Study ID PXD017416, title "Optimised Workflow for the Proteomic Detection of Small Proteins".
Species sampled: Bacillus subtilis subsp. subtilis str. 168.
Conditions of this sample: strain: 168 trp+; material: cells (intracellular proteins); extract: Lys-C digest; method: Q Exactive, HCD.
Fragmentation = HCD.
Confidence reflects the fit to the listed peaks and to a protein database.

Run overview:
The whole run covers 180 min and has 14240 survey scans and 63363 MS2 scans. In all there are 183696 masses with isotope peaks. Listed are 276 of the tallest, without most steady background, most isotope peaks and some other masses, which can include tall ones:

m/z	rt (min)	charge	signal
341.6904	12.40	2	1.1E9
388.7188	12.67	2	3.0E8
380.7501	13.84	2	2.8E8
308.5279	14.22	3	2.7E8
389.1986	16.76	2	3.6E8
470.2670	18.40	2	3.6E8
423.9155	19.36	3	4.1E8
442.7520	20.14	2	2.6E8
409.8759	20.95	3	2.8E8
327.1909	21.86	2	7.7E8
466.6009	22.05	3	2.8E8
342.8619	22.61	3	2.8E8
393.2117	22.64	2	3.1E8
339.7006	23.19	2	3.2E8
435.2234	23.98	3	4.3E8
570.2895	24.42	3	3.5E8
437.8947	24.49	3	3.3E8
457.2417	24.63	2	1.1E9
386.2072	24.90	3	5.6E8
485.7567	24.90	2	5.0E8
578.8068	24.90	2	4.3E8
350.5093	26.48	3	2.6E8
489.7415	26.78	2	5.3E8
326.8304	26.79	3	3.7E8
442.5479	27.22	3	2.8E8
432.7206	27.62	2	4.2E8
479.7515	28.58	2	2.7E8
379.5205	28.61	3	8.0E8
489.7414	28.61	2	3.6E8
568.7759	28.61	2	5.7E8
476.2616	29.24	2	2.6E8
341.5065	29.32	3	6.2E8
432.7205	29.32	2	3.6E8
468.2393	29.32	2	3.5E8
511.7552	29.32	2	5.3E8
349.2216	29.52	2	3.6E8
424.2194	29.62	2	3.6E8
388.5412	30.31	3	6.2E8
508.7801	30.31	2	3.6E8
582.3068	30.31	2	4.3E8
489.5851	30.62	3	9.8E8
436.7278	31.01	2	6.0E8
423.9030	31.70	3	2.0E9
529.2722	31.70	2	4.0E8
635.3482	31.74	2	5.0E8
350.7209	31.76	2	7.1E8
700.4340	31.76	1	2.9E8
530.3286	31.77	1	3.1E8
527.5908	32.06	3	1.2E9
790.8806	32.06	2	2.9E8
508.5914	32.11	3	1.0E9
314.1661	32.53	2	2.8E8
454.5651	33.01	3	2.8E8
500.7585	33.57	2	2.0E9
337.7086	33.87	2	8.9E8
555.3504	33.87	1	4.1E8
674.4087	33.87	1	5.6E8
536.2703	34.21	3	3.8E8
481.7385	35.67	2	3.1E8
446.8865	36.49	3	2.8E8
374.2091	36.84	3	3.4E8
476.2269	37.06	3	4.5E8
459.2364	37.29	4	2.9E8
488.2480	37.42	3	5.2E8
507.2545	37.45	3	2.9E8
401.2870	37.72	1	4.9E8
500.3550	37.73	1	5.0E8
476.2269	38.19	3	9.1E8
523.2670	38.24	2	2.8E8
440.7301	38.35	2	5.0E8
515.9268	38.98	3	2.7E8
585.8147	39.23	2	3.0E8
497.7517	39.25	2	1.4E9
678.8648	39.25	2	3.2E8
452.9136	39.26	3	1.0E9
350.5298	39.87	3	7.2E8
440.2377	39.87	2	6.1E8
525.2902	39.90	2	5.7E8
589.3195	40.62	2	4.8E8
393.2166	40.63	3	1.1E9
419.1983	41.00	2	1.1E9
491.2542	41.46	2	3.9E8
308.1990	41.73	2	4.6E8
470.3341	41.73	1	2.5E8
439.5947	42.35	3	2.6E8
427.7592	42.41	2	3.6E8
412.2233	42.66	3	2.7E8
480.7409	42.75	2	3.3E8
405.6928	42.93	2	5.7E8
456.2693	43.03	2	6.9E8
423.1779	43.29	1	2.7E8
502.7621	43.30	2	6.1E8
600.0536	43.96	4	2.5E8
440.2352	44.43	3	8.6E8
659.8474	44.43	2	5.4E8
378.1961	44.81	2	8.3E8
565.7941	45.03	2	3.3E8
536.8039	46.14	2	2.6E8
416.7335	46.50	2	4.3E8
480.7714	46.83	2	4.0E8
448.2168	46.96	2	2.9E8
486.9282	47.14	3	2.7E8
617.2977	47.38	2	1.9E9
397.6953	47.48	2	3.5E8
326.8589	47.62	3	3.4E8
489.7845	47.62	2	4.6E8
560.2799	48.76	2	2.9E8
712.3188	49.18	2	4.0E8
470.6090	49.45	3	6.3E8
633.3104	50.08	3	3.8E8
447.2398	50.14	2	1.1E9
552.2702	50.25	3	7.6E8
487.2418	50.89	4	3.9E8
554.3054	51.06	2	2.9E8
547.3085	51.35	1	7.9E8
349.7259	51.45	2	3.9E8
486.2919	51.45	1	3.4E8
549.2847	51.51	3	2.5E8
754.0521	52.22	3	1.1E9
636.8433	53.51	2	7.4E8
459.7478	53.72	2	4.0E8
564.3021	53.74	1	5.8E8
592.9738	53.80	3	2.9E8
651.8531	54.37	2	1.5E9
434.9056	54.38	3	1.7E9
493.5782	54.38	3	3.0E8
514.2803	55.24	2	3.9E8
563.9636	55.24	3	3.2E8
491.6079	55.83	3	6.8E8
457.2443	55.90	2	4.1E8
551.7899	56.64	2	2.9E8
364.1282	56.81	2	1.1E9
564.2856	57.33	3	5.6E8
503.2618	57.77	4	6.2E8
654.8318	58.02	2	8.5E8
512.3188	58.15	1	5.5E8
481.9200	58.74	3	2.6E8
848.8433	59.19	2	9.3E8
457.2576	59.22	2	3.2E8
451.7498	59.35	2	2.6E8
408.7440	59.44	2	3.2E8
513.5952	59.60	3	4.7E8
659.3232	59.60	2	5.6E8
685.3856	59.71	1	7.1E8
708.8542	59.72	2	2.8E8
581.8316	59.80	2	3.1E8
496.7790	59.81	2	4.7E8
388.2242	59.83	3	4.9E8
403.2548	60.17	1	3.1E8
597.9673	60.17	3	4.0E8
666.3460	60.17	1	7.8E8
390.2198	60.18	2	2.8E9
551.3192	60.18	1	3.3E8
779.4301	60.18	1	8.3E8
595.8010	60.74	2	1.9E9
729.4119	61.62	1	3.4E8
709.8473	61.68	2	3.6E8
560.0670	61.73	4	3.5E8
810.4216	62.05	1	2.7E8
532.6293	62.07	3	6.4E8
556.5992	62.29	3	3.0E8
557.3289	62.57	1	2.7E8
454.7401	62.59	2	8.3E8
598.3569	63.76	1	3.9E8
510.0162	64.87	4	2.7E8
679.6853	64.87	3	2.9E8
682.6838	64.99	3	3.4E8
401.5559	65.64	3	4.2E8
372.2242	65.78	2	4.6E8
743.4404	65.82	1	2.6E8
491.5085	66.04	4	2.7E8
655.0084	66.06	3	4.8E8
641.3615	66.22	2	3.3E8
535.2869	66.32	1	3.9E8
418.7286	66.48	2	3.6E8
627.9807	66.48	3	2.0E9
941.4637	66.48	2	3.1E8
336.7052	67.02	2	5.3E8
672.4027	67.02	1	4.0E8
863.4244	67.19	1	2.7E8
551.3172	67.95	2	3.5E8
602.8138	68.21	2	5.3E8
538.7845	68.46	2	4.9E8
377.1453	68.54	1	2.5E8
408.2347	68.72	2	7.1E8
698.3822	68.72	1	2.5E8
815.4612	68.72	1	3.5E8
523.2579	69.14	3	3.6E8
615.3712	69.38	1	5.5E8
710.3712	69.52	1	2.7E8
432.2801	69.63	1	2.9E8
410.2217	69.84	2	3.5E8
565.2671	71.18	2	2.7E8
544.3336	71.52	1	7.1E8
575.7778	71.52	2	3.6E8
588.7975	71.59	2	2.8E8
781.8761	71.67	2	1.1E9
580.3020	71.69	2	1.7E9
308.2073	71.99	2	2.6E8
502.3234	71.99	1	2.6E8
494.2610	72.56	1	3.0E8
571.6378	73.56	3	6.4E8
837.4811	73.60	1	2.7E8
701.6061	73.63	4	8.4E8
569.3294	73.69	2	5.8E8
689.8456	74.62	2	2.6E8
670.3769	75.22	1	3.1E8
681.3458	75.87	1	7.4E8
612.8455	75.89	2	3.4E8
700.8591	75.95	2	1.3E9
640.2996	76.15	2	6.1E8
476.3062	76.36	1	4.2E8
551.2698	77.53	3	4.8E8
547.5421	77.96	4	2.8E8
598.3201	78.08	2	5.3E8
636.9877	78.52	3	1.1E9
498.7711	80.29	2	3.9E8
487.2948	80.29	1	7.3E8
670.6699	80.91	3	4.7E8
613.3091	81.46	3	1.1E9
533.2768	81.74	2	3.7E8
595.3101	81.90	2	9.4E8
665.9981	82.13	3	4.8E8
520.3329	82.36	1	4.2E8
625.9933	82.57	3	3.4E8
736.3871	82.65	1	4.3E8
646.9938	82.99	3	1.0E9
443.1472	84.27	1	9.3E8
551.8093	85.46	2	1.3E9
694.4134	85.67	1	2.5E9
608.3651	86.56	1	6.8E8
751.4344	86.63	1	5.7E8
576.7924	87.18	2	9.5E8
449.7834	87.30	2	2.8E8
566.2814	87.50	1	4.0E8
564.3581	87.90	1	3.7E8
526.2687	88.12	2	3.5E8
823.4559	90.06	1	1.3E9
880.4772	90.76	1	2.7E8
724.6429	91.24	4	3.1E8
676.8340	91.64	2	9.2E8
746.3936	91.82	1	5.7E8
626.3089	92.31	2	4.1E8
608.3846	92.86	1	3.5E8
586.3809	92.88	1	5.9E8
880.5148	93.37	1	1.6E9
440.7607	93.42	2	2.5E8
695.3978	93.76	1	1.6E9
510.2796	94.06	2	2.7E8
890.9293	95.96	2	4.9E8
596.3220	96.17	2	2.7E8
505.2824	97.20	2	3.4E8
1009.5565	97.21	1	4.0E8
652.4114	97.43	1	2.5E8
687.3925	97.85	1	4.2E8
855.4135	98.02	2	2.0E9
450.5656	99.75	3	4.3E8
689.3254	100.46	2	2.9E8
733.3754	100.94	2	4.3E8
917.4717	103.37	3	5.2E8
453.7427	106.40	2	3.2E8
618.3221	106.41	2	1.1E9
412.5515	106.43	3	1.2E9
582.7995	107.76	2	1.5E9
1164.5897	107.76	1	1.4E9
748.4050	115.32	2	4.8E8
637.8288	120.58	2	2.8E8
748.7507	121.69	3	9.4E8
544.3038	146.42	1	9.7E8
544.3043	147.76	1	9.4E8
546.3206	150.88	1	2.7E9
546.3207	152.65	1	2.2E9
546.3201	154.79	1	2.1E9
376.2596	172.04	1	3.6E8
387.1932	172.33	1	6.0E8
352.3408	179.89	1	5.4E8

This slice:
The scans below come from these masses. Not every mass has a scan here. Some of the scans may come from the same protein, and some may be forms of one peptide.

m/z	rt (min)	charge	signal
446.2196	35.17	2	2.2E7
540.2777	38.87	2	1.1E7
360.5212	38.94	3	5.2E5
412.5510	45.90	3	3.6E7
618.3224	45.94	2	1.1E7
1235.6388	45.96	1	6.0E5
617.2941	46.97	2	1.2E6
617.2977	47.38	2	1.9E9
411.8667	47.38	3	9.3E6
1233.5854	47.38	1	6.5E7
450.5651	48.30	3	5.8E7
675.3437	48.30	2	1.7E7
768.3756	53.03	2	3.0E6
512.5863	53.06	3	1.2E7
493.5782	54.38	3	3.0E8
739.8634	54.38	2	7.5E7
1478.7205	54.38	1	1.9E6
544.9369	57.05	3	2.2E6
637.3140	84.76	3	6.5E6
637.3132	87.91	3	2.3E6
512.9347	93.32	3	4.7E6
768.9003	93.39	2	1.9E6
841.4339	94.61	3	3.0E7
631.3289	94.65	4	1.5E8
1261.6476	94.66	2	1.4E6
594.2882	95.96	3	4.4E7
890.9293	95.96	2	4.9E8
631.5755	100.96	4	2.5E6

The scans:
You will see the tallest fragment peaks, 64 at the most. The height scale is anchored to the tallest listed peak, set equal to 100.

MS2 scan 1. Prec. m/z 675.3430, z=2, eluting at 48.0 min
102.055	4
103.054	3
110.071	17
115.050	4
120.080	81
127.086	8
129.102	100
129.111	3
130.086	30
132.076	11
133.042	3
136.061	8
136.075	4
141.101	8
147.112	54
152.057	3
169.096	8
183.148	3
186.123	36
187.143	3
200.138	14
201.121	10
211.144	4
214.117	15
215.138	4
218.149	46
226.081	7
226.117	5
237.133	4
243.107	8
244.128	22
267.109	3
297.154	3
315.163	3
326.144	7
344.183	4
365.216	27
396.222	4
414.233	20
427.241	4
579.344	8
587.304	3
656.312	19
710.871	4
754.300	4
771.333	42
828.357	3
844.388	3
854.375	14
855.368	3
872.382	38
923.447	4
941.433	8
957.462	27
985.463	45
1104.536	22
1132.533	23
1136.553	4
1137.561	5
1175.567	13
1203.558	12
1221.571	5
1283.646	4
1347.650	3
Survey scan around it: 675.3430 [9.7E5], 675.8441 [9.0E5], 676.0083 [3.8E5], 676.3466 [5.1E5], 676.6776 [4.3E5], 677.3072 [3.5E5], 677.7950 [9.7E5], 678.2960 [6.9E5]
Annotated peaks:
y1 +K	147.112
y2 +A	218.149
y3 +F	365.216
y5 +TL	579.344
y9	923.447
y11 +GR	1136.553
b2 +NV	214.117
b4 +GR	427.241
b7 +GGD	656.312
b8 +D	771.333
b9 +T	872.382
b10 +L	985.463
b11 +F	1132.533
b12 +A	1203.558
y1-H2O	129.102
y1-NH3	130.086
y2-H2O	200.138
y2-NH3	201.121
b8-NH3	754.300
b9-H2O	854.375
a2	186.123
a9	844.388
a11	1104.536
a12	1175.567
internal GG	115.050
internal TL-CO	187.143
internal TL	215.138
imm. F	120.080
imm. R	129.111
y11 13C	1137.561
Interpretation: NVGRGGDDTLFAK
P(correct): 99%

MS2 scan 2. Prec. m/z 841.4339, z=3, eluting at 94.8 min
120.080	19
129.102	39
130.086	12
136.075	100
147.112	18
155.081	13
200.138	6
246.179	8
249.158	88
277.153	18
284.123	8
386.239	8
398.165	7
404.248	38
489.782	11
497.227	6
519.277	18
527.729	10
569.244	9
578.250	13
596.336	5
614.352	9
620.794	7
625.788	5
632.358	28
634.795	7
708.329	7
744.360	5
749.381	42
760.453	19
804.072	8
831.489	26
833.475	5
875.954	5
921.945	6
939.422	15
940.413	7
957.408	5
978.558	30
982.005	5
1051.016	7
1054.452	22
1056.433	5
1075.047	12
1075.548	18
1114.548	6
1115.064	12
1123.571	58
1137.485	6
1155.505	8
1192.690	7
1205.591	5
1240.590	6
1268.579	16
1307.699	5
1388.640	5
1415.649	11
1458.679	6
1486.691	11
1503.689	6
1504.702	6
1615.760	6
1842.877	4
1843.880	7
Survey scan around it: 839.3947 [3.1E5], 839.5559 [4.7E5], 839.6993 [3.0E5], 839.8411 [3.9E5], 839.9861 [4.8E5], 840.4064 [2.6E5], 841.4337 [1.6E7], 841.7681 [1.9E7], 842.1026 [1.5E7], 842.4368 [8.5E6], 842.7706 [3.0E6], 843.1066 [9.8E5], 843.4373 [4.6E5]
Annotated peaks:
y1 +K	147.112
y2 +V	246.179
y4 +GT	404.248
y5 +D	519.277
y6 +I	632.358
y7 +K	760.453
y8 +A	831.489
y9 +F	978.558
y9++	489.782
y11 +TL	1192.690
y19++	982.005
y21++ +GE	1075.047
y22++ +P	1123.571
y22+++	749.381
b2 +IY	277.153
y1-H2O	129.102
y1-NH3	130.086
y4-H2O	386.239
y6-H2O	614.352
y22-NH3++	1115.064
b20-H2O++	1051.016
a2	249.158
internal PG	155.081
internal AK	200.138
internal PGE	284.123
internal PGEN	398.165
imm. F	120.080
imm. Y	136.075
y21++ 13C	1075.548
Interpretation: IYPGENVGRGGDDTLFAKIDGTVK
P(correct): 99%

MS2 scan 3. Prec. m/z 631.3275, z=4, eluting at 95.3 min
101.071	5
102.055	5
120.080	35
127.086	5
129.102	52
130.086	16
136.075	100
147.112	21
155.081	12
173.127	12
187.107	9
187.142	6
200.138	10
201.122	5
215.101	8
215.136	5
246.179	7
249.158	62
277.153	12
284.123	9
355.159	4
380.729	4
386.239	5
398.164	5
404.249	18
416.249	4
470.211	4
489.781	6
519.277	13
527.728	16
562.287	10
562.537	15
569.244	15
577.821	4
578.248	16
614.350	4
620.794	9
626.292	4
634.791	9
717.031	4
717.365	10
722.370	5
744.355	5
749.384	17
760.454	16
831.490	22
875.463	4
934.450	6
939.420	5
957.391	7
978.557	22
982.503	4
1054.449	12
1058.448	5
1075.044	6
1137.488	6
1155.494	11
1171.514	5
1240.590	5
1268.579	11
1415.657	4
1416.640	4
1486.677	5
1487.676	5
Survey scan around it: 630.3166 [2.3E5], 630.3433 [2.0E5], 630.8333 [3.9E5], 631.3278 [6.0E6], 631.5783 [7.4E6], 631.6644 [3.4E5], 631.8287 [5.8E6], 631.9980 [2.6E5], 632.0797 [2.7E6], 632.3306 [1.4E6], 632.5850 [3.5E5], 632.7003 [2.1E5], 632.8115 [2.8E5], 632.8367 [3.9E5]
The same neutral mass as scan 2, in a different charge state and at about the same time. Shared peaks include that scan's y4, y5, y7, y8, y9, y9++, y21++ and y22+++.
Annotated peaks:
y1 +K	147.112
y2 +V	246.179
y4 +GT	404.249
y5 +D	519.277
y7 +KI	760.454
y7++	380.729
y8 +A	831.490
y8++	416.249
y9 +F	978.557
y9++	489.781
y17++	875.463
y21++	1075.044
y21+++	717.031
y22+++ +P	749.384
y22++++	562.287
b2 +IY	277.153
y1-H2O	129.102
y1-NH3	130.086
y4-H2O	386.239
y6-H2O	614.350
a2	249.158
internal PG-CO	127.086
internal PG	155.081
internal TV-CO	173.127
internal TL-CO	187.142
internal AK	200.138
internal TV	201.122
internal TL	215.136
internal PGE	284.123
internal PGEN	398.164
imm. E	102.055
imm. F	120.080
imm. Y	136.075
y22++++ 13C	562.537
Interpretation: IYPGENVGRGGDDTLFAKIDGTVK
P(correct): 90%

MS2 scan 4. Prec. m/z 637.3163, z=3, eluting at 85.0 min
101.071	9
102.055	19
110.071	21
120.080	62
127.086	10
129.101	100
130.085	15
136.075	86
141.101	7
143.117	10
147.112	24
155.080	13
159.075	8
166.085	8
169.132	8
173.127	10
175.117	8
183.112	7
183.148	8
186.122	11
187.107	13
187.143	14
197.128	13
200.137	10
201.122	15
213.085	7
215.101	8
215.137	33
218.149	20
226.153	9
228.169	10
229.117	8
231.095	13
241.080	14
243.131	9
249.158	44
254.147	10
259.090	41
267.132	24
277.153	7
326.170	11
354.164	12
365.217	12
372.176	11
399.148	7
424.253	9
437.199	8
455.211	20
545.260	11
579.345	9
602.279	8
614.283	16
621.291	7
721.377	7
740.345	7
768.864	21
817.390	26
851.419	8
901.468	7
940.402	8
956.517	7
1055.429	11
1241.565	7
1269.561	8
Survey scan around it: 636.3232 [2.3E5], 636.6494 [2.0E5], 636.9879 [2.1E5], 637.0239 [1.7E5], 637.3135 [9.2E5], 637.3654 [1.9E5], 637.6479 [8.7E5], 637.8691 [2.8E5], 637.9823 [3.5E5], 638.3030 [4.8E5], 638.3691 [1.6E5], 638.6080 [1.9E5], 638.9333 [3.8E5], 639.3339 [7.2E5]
Relative to scan 1, the neutral mass is about 560.26 Da heavier. Recurring here: that scan's y1, y2, y3 and y5.
Annotated peaks:
y1 +K	147.112
y2 +A	218.149
y3 +F	365.217
y3++	183.112
y5 +TL	579.345
y15++	768.864
y16++ +P	817.390
y16+++	545.260
b2 +IY	277.153
y1-H2O	129.101
y1-NH3	130.085
y2-H2O	200.137
y2-NH3	201.122
a2	249.158
internal PGEN[Deamidated]	399.148
imm. E	102.055
imm. F	120.080
imm. Y	136.075
Interpretation: IYPGEN[Deamidated]VGRGGDDTLFAK
P(correct): 80%

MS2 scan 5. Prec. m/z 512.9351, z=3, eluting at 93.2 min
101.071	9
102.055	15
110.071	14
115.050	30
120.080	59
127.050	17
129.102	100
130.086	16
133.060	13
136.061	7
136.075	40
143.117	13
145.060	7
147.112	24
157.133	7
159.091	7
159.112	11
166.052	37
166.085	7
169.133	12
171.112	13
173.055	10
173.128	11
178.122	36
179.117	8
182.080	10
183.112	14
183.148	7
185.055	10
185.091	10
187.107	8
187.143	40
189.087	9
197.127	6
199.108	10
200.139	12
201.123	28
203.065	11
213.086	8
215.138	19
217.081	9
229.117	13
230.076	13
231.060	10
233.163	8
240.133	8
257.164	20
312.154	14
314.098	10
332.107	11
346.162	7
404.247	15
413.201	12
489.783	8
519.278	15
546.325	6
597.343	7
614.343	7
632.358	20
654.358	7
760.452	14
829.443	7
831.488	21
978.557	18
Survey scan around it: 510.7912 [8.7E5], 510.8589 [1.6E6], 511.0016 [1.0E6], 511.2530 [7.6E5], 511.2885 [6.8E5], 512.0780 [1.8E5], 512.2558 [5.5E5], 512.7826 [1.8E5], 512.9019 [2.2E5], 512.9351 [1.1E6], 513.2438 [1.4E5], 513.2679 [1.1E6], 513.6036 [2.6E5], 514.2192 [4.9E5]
Relative to scan 2, this peptide measures about 985.50 Da lighter. Recurring here: that scan's y1, y4, y5, y6, y7, y8, y9 and y9++.
Annotated peaks:
y1 +K	147.112
y4 +GTV	404.247
y5 +D	519.278
y6 +I	632.358
y7 +K	760.452
y8 +A	831.488
y9 +F	978.557
y9++	489.783
y10++ +L	546.325
y12++ +DT	654.358
b2 +GG	115.050
b3 +D	230.076
y1-H2O	129.102
y1-NH3	130.086
y6-H2O	614.343
internal DDT-H2O	314.098
internal DDT	332.107
imm. F	120.080
Interpretation: GGDDTLFAKIDGTVK
P(correct): 99%

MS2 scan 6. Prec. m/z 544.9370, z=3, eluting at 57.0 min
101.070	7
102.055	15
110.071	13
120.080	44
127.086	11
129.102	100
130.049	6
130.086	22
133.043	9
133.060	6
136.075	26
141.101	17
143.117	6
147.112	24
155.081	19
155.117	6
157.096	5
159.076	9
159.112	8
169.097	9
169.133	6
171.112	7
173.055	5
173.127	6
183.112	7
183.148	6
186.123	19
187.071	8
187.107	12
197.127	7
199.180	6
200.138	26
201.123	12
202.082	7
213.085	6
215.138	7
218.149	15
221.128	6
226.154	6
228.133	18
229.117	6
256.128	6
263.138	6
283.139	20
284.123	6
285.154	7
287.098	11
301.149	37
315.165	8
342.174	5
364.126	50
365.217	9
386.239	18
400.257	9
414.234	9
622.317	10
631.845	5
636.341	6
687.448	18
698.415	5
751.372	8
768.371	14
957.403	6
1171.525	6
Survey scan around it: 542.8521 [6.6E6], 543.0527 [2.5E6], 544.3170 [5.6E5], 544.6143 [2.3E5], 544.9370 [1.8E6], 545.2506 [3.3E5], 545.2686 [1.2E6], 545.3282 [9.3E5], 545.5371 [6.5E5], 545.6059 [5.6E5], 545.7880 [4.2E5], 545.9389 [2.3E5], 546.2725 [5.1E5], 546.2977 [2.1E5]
Compared with scan 1, the neutral mass is about 283.12 Da heavier. The peaks in common include that scan's y1, y2 and y3.
Annotated peaks:
y1 +K	147.112
y2 +A	218.149
y3 +F	365.217
y3++	183.112
y15++	768.371
b2 +PG	155.081
b3 +E	284.123
y1-H2O	129.102
y1-NH3	130.086
y2-H2O	200.138
y2-NH3	201.123
a2	127.086
a3	256.128
imm. E	102.055
imm. F	120.080
Interpretation: PGENVGRGGDDTLFAK
P(correct): 90%

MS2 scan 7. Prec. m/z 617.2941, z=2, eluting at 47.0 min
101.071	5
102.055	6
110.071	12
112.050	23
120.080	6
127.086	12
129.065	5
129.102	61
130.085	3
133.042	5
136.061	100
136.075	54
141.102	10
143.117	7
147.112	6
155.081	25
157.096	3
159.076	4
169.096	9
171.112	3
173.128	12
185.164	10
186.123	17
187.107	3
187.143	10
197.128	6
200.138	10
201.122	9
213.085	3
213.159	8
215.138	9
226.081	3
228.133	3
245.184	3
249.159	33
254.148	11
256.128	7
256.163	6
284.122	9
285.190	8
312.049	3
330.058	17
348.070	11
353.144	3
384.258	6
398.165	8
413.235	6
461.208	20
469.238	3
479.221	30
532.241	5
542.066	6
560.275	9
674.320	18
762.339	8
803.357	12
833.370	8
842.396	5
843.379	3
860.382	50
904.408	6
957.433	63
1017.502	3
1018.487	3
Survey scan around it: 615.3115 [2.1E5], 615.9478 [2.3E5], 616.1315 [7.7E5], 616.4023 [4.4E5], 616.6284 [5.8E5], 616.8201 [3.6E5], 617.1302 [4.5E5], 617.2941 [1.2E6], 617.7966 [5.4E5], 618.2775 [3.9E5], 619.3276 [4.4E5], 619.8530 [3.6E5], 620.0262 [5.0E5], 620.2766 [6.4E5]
Annotated peaks:
y5	461.208
y8 +ENV	803.357
y9 +G	860.382
y10 +P	957.433
y10++	479.221
b5	560.275
b6 +N	674.320
a2	249.159
internal PGE	284.122
internal PGEN	398.165
imm. E	102.055
imm. Y	136.075
Interpretation: IYPGENVGRGGD
P(correct): 99%

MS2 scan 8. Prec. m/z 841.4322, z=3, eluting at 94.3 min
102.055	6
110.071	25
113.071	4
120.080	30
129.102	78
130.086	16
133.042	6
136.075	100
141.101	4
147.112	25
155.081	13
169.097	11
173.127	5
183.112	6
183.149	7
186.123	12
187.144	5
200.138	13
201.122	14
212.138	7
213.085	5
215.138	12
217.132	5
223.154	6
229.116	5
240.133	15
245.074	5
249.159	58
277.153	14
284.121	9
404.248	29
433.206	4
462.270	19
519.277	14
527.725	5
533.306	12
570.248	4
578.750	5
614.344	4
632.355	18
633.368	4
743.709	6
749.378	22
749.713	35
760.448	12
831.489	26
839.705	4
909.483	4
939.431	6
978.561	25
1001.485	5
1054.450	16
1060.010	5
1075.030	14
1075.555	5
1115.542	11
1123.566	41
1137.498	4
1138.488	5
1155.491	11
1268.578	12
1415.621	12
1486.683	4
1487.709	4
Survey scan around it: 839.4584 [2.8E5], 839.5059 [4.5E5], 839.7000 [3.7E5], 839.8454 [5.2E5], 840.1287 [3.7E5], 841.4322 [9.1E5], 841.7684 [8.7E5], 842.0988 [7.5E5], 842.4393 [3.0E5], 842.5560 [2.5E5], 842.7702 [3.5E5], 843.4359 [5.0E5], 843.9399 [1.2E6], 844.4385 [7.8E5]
The same precursor as scan 2. Shared peaks include scan 2's y5, y6, y7, y8, y9, y21++, y22++ and y22+++.
Annotated peaks:
y1 +K	147.112
y4 +GTV	404.248
y5 +D	519.277
y6 +I	632.355
y7 +K	760.448
y8 +A	831.489
y9 +F	978.561
y21++	1075.030
y22++ +P	1123.566
y22+++	749.378
b2 +IY	277.153
b20++	1060.010
y1-H2O	129.102
y1-NH3	130.086
y6-H2O	614.344
a2	249.159
internal PG	155.081
internal TV-CO	173.127
internal TV-H2O	183.112
internal TL-CO	187.144
internal AK	200.138
internal TV	201.122
internal TL	215.138
internal ID	229.116
internal PGE	284.121
imm. E	102.055
imm. F	120.080
imm. Y	136.075
y22+++ 13C	749.713
Interpretation: IYPGENVGRGGDDTLFAKIDGTVK
P(correct): 90%

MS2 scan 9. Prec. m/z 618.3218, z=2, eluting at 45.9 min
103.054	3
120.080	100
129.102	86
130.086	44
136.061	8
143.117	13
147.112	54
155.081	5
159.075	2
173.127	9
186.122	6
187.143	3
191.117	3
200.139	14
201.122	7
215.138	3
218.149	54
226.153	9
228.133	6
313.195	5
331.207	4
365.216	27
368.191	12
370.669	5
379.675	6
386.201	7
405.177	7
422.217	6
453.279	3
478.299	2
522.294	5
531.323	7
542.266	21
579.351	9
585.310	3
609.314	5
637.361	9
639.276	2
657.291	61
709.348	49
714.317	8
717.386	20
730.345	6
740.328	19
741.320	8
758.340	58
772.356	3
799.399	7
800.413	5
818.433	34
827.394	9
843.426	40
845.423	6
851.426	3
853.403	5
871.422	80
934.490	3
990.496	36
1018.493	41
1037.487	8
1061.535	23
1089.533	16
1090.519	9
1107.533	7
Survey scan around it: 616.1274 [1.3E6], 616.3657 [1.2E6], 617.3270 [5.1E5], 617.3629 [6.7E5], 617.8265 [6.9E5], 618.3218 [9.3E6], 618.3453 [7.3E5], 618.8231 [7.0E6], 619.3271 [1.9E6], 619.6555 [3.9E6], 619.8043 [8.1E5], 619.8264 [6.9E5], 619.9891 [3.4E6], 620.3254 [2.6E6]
Against scan 1, the neutral mass is about 114.04 Da lighter. The peaks in common include scan 1's y1, y2, y3 and y5. Shifted by that mass: that scan's b4 to 313.195 (b3 here), b7 to 542.266 (b6 here), b8 to 657.291 (b7 here), b9 to 758.340 (b8 here), b10 to 871.422 (b9 here).
Annotated peaks:
y1 +K	147.112
y2 +A	218.149
y3 +F	365.216
y4 +L	478.299
y5 +T	579.351
b3 +VGR	313.195
b6 +GGD	542.266
b7 +D	657.291
b8 +T	758.340
b8++	379.675
b9 +L	871.422
b10 +F	1018.493
b11 +A	1089.533
y1-NH3	130.086
y2-H2O	200.139
y2-NH3	201.122
y10-H2O	1061.535
b7-H2O	639.276
b8-H2O	740.328
b8-NH3	741.320
b8-H2O++	370.669
a2	129.102
a8	730.345
a9	843.426
a10	990.496
prec-H2O++	609.314
internal TL-CO	187.143
internal TL	215.138
imm. F	120.080
Interpretation: VGRGGDDTLFAK
P(correct): 99%

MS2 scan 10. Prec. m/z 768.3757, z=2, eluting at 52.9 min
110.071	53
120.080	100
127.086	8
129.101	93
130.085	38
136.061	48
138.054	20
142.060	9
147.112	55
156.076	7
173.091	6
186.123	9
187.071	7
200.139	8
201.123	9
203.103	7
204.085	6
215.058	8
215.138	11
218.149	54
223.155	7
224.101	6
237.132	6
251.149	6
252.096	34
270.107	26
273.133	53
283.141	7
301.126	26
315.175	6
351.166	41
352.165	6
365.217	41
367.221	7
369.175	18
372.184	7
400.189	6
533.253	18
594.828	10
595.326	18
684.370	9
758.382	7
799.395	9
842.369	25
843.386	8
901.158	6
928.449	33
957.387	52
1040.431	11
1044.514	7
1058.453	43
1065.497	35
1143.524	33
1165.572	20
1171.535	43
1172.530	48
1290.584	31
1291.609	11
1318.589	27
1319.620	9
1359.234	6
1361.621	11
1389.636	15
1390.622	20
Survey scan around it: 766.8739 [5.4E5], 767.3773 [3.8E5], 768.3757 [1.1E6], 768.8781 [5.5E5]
Against scan 6, this peptide measures about 97.05 Da lighter. Recurring here: that scan's y1, y2 and y3. Moved by the same mass: that scan's b3 to 187.071 (b2 here).
Annotated peaks:
y1 +K	147.112
y2 +A	218.149
y3 +F	365.217
b2 +GE	187.071
b9	842.369
b10 +D	957.387
b11 +T	1058.453
b12 +L	1171.535
b13 +F	1318.589
b14 +A	1389.636
y1-H2O	129.101
y1-NH3	130.085
y2-H2O	200.139
y2-NH3	201.123
b11-H2O	1040.431
imm. F	120.080
b12 13C	1172.530
Interpretation: GENVGRGGDDTLFAK
P(correct): 98%

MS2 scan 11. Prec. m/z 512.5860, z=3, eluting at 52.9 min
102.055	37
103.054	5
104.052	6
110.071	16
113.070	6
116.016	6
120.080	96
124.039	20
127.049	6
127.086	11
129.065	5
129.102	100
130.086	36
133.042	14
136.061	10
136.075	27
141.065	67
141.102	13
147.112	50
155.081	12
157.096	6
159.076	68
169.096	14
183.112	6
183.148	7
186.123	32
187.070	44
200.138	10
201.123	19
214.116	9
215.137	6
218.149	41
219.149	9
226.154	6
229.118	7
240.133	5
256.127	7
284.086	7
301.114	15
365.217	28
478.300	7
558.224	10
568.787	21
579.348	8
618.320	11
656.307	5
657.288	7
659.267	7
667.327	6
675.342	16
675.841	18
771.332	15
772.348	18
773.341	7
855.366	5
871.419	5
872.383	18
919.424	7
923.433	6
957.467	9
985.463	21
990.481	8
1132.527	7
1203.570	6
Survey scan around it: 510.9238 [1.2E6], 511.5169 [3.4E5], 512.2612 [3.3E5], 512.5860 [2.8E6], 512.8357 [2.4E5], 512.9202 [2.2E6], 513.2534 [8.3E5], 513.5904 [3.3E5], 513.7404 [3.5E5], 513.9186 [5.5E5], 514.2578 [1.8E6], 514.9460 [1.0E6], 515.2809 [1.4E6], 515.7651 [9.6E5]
The same neutral mass as scan 10, at another charge and at about the same time. The peaks in common include scan 10's b2, y1, y2 and y3.
Annotated peaks:
y1 +K	147.112
y2 +A	218.149
y3 +F	365.217
y3++	183.112
y4 +L	478.300
y5 +T	579.348
y11++	568.787
y12++ +V	618.320
y13++ +N	675.342
b2 +GE	187.070
b3 +N	301.114
y1-H2O	129.102
y1-NH3	130.086
y2-H2O	200.138
y2-NH3	201.123
b3-NH3	284.086
a2	159.076
internal VG	157.096
internal NV-CO	186.123
internal NV	214.116
internal TL	215.137
imm. E	102.055
imm. F	120.080
y2 13C	219.149
y13++ 13C	675.841
Interpretation: GENVGRGGDDTLFAK
P(correct): 99%

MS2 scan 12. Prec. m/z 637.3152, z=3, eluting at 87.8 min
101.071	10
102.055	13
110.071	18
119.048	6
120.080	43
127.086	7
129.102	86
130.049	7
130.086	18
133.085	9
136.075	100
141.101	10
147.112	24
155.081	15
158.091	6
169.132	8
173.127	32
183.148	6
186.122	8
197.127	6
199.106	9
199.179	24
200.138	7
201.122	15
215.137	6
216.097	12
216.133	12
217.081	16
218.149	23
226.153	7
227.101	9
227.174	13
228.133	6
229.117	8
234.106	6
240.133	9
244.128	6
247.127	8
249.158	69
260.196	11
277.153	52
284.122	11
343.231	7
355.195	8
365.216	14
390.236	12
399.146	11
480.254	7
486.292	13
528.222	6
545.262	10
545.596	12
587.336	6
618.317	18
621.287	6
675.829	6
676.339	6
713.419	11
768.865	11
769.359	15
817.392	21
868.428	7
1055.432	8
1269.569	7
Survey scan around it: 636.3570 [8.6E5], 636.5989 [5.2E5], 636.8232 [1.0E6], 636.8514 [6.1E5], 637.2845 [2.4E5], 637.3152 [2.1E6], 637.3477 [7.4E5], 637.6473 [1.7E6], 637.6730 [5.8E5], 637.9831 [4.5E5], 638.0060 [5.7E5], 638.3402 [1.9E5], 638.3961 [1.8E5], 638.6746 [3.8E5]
Relative to scan 6, this peptide measures about 277.13 Da heavier. Recurring here: scan 6's y1, y2 and y3.
Annotated peaks:
y1 +K	147.112
y2 +A	218.149
y3 +F	365.216
y12++	618.317
y13++ +N[Deamidated]	675.829
y15++ +GE	768.865
y16++ +P	817.392
y16+++	545.262
b2 +IY	277.153
y1-H2O	129.102
y1-NH3	130.086
y2-H2O	200.138
y2-NH3	201.122
a2	249.158
internal PG-CO	127.086
internal PG	155.081
internal TL-H2O	197.127
internal TL	215.137
internal DT	217.081
internal PGE	284.122
internal PGEN[Deamidated]	399.146
imm. E	102.055
imm. F	120.080
imm. Y	136.075
y16+++ 13C	545.596
Interpretation: IYPGEN[Deamidated]VGRGGDDTLFAK
P(correct): 90%

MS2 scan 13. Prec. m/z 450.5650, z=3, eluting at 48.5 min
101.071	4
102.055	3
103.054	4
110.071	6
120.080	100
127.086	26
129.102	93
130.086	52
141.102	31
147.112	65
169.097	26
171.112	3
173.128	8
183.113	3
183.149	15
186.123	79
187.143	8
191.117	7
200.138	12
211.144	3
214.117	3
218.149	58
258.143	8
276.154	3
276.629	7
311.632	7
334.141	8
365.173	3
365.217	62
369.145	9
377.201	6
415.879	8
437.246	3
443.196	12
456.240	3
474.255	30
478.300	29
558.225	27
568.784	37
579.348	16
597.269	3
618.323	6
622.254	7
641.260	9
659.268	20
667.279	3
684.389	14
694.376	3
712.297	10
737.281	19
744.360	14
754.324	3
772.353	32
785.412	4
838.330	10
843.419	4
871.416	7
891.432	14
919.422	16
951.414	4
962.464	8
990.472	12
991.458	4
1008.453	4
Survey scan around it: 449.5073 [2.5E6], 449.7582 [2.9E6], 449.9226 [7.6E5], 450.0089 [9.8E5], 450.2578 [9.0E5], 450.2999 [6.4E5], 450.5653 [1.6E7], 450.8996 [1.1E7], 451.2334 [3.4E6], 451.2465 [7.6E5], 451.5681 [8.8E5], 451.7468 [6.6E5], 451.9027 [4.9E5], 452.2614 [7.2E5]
Same neutral mass as scan 1, in a different charge state. Recurring here: scan 1's b2, y1, y2, y3 and y5.
Annotated peaks:
y1 +K	147.112
y2 +A	218.149
y3 +F	365.217
y3++	183.113
y4 +L	478.300
y5 +T	579.348
y6 +D	694.376
y11++	568.784
y12++ +V	618.323
b2 +NV	214.117
y1-H2O	129.102
y1-NH3	130.086
y2-H2O	200.138
a2	186.123
imm. F	120.080
Interpretation: NVGRGGDDTLFAK
P(correct): 99%

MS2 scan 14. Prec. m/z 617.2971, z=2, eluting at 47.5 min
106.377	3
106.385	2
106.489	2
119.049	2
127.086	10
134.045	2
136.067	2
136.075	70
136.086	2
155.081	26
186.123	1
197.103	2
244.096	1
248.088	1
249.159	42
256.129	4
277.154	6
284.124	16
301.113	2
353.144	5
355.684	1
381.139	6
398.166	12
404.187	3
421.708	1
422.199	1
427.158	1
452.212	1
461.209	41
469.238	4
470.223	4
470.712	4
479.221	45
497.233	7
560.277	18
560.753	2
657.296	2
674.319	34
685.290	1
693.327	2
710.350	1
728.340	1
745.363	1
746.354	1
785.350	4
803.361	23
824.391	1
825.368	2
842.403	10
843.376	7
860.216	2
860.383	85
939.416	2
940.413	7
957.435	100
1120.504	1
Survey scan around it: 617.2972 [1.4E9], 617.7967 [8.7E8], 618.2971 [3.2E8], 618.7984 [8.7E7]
Same precursor as scan 7. Shared peaks include that scan's b5, b6, y5, y8, y9, y10 and y10++.
Annotated peaks:
y1 +D	134.045
y3 +GG	248.088
y4 +R	404.187
y5 +G	461.209
y8 +ENV	803.361
y9 +G	860.383
y10 +P	957.435
y10++	479.221
y11 +Y	1120.504
y11++	560.753
b2 +IY	277.154
b5 +PGE	560.277
b6 +N	674.319
y8-H2O	785.350
y10-H2O	939.416
y10-NH3	940.413
y10-H2O++	470.223
y10-NH3++	470.712
a2	249.159
internal PG-CO	127.086
internal PG	155.081
internal PGE	284.124
internal GEN	301.113
internal PGEN	398.166
internal PGENV	497.233
imm. Y	136.075
Interpretation: IYPGENVGRGGD
P(correct): 99%

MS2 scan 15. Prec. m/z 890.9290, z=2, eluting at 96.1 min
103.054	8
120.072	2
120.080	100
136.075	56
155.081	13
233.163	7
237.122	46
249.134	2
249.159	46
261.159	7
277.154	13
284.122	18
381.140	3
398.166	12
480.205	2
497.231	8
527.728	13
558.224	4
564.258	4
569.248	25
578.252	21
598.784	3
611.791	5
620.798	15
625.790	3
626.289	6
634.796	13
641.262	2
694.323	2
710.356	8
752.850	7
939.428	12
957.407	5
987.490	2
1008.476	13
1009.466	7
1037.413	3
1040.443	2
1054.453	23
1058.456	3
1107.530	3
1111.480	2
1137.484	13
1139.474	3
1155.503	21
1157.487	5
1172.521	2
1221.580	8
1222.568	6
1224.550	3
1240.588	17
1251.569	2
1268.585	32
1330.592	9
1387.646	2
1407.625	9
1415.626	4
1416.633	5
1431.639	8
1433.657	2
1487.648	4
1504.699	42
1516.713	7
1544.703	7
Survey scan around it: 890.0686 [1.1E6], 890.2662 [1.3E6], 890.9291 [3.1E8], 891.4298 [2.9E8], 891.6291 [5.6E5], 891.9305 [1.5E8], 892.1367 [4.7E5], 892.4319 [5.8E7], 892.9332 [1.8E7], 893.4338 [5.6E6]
Compared with scan 14, the neutral mass is about 547.26 Da heavier. Recurring here: scan 14's b2. Moved by the same mass, divided by the ion's charge: scan 14's y5 to 1008.476 (y10 here), y9 to 1407.625 (y14 here), y10 to 1504.699 (y15 here), y10++ to 752.850 (y15++ here).
Annotated peaks:
y2 +FA	237.122
y10	1008.476
y11 +V	1107.530
y12 +N	1221.580
y14 +GE	1407.625
y15 +P	1504.699
y15++	752.850
b2 +IY	277.154
b13	1330.592
b14 +T	1431.639
b15 +L	1544.703
y15-NH3	1487.648
a2	249.159
internal PG	155.081
internal LF-CO	233.163
internal LF	261.159
internal PGE	284.122
internal PGEN	398.166
internal PGENV	497.231
imm. F	120.080
imm. Y	136.075
Interpretation: IYPGENVGRGGDDTLFA
P(correct): 99%

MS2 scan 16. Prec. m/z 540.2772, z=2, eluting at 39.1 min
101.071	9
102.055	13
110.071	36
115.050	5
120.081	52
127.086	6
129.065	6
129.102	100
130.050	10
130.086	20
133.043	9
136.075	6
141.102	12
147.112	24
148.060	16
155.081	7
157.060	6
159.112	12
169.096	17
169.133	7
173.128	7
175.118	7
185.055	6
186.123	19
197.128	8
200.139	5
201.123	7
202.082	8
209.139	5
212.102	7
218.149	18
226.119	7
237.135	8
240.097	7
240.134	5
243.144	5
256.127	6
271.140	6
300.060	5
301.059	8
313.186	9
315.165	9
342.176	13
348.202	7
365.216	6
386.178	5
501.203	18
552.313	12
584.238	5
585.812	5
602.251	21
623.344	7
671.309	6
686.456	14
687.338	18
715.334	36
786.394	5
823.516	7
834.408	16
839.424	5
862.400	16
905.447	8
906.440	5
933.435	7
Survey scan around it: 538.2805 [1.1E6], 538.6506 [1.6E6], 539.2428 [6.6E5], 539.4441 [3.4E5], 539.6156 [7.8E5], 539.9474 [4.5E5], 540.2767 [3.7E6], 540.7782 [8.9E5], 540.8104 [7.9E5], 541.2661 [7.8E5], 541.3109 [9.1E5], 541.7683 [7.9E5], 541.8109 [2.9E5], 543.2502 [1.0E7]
Relative to scan 9, this peptide measures about 156.09 Da lighter. Recurring here: that scan's y1, y2 and y3. Shifted by that mass: scan 9's b6 to 386.178 (b4 here), b7 to 501.203 (b5 here), b8 to 602.251 (b6 here), b9 to 715.334 (b7 here), b10 to 862.400 (b8 here).
Annotated peaks:
y1 +K	147.112
y2 +A	218.149
y3 +F	365.216
b4	386.178
b5 +D	501.203
b6 +T	602.251
b7 +L	715.334
b8 +F	862.400
b9 +A	933.435
y1-H2O	129.102
y1-NH3	130.086
y2-H2O	200.139
y2-NH3	201.123
b6-H2O	584.238
a7	687.338
a8	834.408
a9	905.447
imm. F	120.081
Interpretation: RGGDDTLFAK
P(correct): 99%

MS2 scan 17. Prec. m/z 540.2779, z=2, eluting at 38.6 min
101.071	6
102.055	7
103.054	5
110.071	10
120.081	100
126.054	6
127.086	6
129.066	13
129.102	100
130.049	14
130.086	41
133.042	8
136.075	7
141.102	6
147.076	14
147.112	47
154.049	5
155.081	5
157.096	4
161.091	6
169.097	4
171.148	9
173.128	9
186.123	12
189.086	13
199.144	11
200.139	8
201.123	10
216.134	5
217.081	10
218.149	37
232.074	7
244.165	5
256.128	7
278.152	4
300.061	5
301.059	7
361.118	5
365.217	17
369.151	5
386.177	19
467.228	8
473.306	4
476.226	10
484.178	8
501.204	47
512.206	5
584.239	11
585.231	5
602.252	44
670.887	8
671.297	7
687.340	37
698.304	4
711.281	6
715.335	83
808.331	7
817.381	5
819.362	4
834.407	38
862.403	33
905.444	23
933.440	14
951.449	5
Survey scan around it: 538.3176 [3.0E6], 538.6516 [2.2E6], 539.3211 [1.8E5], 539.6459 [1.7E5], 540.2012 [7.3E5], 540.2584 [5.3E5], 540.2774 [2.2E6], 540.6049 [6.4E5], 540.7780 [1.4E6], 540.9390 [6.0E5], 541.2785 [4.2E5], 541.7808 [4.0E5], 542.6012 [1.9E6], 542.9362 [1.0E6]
Same precursor as scan 16. Recurring here: scan 16's b5, b6, b7, b8, b9, y1, y2 and y3.
Annotated peaks:
y1 +K	147.112
y2 +A	218.149
y3 +F	365.217
b4	386.177
b5 +D	501.204
b6 +T	602.252
b7 +L	715.335
b8 +F	862.403
b9 +A	933.440
b9++	467.228
y1-H2O	129.102
y1-NH3	130.086
y2-H2O	200.139
y2-NH3	201.123
b4-NH3	369.151
b5-NH3	484.178
b6-H2O	584.239
b7-NH3	698.304
a7	687.340
a8	834.407
a9	905.444
internal DT-CO	189.086
internal DT	217.081
imm. F	120.081
Interpretation: RGGDDTLFAK
P(correct): 99%

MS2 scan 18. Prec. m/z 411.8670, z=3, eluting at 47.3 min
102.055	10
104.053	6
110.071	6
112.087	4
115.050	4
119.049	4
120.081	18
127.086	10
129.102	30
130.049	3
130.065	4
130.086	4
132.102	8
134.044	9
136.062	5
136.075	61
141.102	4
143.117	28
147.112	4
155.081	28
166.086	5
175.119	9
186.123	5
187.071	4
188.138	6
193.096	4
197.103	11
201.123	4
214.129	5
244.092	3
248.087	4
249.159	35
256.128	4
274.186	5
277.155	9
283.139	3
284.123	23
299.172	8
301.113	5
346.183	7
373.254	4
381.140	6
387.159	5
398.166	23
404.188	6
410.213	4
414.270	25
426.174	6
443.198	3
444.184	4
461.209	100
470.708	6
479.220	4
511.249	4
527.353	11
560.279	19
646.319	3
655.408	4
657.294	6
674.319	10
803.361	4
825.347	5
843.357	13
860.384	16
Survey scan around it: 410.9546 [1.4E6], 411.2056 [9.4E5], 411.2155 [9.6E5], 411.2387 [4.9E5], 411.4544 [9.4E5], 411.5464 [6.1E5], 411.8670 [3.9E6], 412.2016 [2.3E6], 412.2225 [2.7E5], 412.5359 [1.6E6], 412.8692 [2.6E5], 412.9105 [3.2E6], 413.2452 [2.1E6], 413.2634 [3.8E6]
The same neutral mass as scan 14, in a different charge state and at about the same time. Shared peaks include scan 14's b6, y1, y3, y4, y5, y8, y9 and y10++.
Annotated peaks:
y1 +D	134.044
y3 +GG	248.087
y4 +R	404.188
y5 +G	461.209
y8 +ENV	803.361
y9 +G	860.384
y10++ +P	479.220
b2 +IY	277.155
b6	674.319
y4-NH3	387.159
y5-H2O	443.198
y5-NH3	444.184
y9-NH3	843.357
y10-NH3++	470.708
a2	249.159
a6	646.319
internal GG	115.050
internal PG-CO	127.086
internal PG	155.081
internal GE	187.071
internal GR	214.129
internal EN	244.092
internal PGE	284.123
internal GEN	301.113
internal PGEN	398.166
imm. E	102.055
imm. R-NH3	112.087
imm. Y	136.075
Interpretation: IYPGENVGRGGD
P(correct): 99%

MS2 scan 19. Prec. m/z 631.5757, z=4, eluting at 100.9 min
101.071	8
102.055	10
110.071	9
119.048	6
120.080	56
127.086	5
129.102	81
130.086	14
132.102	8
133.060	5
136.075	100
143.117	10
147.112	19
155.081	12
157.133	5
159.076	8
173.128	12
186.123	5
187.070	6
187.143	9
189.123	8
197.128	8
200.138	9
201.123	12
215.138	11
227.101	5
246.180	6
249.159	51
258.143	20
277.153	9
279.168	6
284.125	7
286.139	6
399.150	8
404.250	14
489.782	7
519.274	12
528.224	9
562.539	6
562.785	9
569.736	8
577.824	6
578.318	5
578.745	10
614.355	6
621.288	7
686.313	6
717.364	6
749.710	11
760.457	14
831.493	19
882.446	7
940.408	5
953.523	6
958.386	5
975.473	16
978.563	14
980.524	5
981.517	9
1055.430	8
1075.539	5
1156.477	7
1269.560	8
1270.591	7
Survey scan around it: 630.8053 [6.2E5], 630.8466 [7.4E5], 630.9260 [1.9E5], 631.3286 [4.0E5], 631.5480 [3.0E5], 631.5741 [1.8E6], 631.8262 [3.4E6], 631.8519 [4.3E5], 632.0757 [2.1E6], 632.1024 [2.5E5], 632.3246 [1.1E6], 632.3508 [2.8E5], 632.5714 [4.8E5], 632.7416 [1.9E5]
Relative to scan 3, this peptide measures about 0.99 Da heavier. Shared peaks include that scan's y1, y2, y4, y5, y7, y8, y9 and y9++. Moved by the same mass, divided by the ion's charge: scan 3's y21++ to 1075.539, y21+++ to 717.364, y22+++ to 749.710, y22++++ to 562.539.
Annotated peaks:
y1 +K	147.112
y2 +V	246.180
y4 +GT	404.250
y5 +D	519.274
y7 +KI	760.457
y8 +A	831.493
y9 +F	978.563
y9++	489.782
y21++	1075.539
y21+++	717.364
y22+++ +P	749.710
y22++++	562.539
b2 +IY	277.153
y1-H2O	129.102
y1-NH3	130.086
y6-H2O	614.355
a2	249.159
internal PG-CO	127.086
internal PG	155.081
internal GT	159.076
internal TV-CO	173.128
internal GE	187.070
internal TL-CO	187.143
internal TL-H2O	197.128
internal AK	200.138
internal TV	201.123
internal TL	215.138
internal GTV	258.143
internal PGE	284.125
internal IDG	286.139
internal PGEN[Deamidated]	399.150
imm. E	102.055
imm. F	120.080
imm. Y	136.075
y22++++ 13C	562.785
Interpretation: IYPGEN[Deamidated]VGRGGDDTLFAKIDGTVK
P(correct): 60%
Competing matches: IYPGENVGRGGDDTLFAKIDGTVK with an M+1 precursor - 15%
The extra dalton could be deamidation or an isotope peak.

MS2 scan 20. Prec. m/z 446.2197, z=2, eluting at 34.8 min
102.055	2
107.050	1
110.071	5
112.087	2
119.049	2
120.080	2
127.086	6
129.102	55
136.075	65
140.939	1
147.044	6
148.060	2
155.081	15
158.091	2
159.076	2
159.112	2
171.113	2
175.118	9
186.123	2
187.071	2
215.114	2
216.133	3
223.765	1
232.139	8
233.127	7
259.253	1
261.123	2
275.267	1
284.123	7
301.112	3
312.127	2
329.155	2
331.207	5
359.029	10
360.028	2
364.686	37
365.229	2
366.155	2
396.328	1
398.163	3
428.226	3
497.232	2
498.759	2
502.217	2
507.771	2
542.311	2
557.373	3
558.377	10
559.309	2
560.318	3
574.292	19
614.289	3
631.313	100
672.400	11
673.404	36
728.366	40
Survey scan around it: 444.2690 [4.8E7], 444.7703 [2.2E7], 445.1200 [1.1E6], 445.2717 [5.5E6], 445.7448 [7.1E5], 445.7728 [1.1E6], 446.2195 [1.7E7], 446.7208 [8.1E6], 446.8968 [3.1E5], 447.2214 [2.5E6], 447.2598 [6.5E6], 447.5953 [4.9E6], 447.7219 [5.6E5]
Annotated peaks:
y1 +R	175.118
y2 +G	232.139
y3 +V	331.207
y5 +EN	574.292
y6 +G	631.313
y7 +P	728.366
y7++	364.686
b2 +YP	261.123
y1-NH3	158.091
y2-NH3	215.114
y4-NH3	428.226
y6-NH3	614.289
a2	233.127
internal PG-CO	127.086
internal PG	155.081
internal GE-CO	159.076
internal GE	187.071
internal PGE	284.123
internal GEN	301.112
internal PGEN	398.163
internal PGENV	497.232
imm. E	102.055
imm. R-NH3	112.087
imm. Y	136.075
Interpretation: YPGENVGR
P(correct): 99%

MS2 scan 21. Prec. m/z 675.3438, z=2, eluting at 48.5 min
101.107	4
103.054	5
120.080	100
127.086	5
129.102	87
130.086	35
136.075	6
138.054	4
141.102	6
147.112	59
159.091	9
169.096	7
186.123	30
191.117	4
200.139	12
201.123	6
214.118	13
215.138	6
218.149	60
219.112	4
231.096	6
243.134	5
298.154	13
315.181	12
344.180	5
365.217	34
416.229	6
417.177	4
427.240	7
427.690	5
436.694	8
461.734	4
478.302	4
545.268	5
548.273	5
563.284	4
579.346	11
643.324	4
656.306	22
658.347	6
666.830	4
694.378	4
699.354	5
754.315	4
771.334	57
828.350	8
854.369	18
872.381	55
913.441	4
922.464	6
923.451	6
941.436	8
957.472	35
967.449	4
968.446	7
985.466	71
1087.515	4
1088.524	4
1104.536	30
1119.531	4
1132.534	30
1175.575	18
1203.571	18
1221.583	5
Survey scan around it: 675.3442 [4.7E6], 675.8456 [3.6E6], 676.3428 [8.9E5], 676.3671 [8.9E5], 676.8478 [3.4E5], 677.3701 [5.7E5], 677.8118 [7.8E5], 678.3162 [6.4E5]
Same neutral mass as scan 13, at another charge and at about the same time. The peaks in common include that scan's b2, y1, y2, y3, y4, y5 and y6.
Annotated peaks:
y1 +K	147.112
y2 +A	218.149
y3 +F	365.217
y4 +L	478.302
y5 +T	579.346
y6 +D	694.378
y9 +GGD	923.451
b2 +NV	214.118
b4 +GR	427.240
b7 +GGD	656.306
b8 +D	771.334
b9 +T	872.381
b9++	436.694
b10 +L	985.466
b11 +F	1132.534
b12 +A	1203.571
y1-H2O	129.102
y1-NH3	130.086
y2-H2O	200.139
y2-NH3	201.123
y11-NH3	1119.531
b8-NH3	754.315
b9-H2O	854.369
b9-H2O++	427.690
b10-H2O	967.449
b10-NH3	968.446
a2	186.123
a10	957.472
a11	1104.536
a12	1175.575
prec-NH3++	666.830
internal FA-CO	191.117
internal TL	215.138
internal FA	219.112
imm. K	101.107
imm. F	120.080
Interpretation: NVGRGGDDTLFAK
P(correct): 99%

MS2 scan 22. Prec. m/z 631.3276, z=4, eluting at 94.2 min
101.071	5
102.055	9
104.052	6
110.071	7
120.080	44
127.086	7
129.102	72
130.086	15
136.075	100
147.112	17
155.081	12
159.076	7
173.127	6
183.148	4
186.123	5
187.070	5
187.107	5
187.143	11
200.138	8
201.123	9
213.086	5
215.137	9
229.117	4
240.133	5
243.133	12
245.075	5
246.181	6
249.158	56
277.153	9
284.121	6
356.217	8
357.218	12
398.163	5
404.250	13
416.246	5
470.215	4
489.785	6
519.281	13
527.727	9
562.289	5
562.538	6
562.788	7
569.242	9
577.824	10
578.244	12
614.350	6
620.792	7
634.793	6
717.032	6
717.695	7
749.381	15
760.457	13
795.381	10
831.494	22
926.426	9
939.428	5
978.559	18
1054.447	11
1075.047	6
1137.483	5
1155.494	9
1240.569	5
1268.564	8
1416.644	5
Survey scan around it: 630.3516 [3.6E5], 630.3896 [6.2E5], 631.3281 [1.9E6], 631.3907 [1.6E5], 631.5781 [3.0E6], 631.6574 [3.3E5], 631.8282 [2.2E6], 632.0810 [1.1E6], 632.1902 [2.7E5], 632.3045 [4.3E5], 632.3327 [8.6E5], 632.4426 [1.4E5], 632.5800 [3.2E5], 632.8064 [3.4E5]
The same precursor as scan 3. The peaks in common include that scan's y8, y8++, y9, y9++, y21++, y21+++, y22+++ and y22++++.
Annotated peaks:
y1 +K	147.112
y2 +V	246.181
y4 +GT	404.250
y5 +D	519.281
y7 +KI	760.457
y8 +A	831.494
y8++	416.246
y9 +F	978.559
y9++	489.785
y21++	1075.047
y21+++	717.032
y22+++ +P	749.381
y22++++	562.289
b2 +IY	277.153
y1-H2O	129.102
y1-NH3	130.086
y6-H2O	614.350
a2	249.158
internal PG-CO	127.086
internal PG	155.081
internal GT	159.076
internal TV-CO	173.127
internal GE	187.070
internal TL-CO	187.143
internal AK	200.138
internal TV	201.123
internal TL	215.137
internal ID	229.117
internal PGE	284.121
internal PGEN	398.163
imm. E	102.055
imm. F	120.080
imm. Y	136.075
y22++++ 13C	562.538
y22++++ 13C2	562.788
Interpretation: IYPGENVGRGGDDTLFAKIDGTVK
P(correct): 90%

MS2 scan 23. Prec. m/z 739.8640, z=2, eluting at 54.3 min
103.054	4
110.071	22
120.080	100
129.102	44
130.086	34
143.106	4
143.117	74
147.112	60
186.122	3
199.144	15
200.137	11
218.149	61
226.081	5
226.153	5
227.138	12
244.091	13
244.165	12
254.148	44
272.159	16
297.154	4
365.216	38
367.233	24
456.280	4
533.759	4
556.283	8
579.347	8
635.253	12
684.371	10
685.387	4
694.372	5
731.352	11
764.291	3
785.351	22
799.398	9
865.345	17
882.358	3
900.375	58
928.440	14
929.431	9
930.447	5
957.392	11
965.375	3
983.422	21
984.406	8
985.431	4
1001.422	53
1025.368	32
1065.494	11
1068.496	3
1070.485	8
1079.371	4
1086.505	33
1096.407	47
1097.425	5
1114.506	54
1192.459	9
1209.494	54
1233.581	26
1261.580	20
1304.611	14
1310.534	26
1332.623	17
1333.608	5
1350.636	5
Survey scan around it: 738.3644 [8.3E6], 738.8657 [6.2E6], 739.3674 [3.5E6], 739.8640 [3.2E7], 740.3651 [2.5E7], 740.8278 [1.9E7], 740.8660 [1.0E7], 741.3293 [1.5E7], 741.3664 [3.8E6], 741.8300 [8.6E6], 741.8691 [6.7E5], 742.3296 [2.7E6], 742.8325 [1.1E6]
Compared with scan 11, this peptide measures about 57.02 Da lighter. The peaks in common include that scan's y1, y2, y3 and y5. Shifted by that mass: scan 11's b3 to 244.091 (b2 here).
Annotated peaks:
y1 +K	147.112
y2 +A	218.149
y3 +F	365.216
y5 +TL	579.347
y6 +D	694.372
b2 +EN	244.091
b5 +VGR	556.283
b8 +GGD	785.351
b9 +D	900.375
b10 +T	1001.422
b11 +L	1114.506
b12 +F	1261.580
y1-H2O	129.102
y1-NH3	130.086
y2-H2O	200.137
b2-H2O	226.081
b9-H2O	882.358
a11	1086.505
a12	1233.581
prec-NH3++	731.352
imm. F	120.080
Interpretation: ENVGRGGDDTLFAK
P(correct): 99%

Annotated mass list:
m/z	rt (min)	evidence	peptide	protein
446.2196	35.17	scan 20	YPGENVGR	rpmA
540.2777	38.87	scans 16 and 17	RGGDDTLFAK	rpmA
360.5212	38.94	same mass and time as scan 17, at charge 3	RGGDDTLFAK	rpmA
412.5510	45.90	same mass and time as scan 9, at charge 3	VGRGGDDTLFAK	rpmA
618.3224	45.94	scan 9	VGRGGDDTLFAK	rpmA
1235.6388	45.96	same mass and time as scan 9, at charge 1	VGRGGDDTLFAK	rpmA
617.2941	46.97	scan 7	IYPGENVGRGGD	rpmA
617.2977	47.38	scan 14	IYPGENVGRGGD	rpmA
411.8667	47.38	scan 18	IYPGENVGRGGD	rpmA
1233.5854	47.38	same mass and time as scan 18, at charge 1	IYPGENVGRGGD	rpmA
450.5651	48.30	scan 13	NVGRGGDDTLFAK	rpmA
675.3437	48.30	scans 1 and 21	NVGRGGDDTLFAK	rpmA
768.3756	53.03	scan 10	GENVGRGGDDTLFAK	rpmA
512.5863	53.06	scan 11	GENVGRGGDDTLFAK	rpmA
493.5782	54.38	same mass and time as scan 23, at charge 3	ENVGRGGDDTLFAK	rpmA
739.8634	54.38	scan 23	ENVGRGGDDTLFAK	rpmA
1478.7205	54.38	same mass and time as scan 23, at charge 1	ENVGRGGDDTLFAK	rpmA
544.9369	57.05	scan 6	PGENVGRGGDDTLFAK	rpmA
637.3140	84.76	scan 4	IYPGEN[Deamidated]VGRGGDDTLFAK (uncertain)	rpmA, if the peptide is right
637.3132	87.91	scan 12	IYPGEN[Deamidated]VGRGGDDTLFAK	rpmA
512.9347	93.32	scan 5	GGDDTLFAKIDGTVK	rpmA
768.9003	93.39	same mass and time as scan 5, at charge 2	GGDDTLFAKIDGTVK	rpmA
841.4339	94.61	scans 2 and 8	IYPGENVGRGGDDTLFAKIDGTVK	rpmA
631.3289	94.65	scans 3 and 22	IYPGENVGRGGDDTLFAKIDGTVK	rpmA
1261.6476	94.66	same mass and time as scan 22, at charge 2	IYPGENVGRGGDDTLFAKIDGTVK	rpmA
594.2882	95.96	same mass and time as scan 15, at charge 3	IYPGENVGRGGDDTLFA	rpmA
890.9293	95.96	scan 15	IYPGENVGRGGDDTLFA	rpmA
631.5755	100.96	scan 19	IYPGEN[Deamidated]VGRGGDDTLFAKIDGTVK (uncertain)	rpmA, if the peptide is right

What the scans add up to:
- Scans 1, 2, 3, 5, 6, 7, 8, 9, 10, 11, 12, 13, 14, 15, 16, 17, 18, 20, 21, 22 and 23: 12 peptides of Large ribosomal subunit protein bL27 (rpmA, P05657). These scans cover residues 53-76 of its 94 residues. Scans 4 and 19 may belong here too.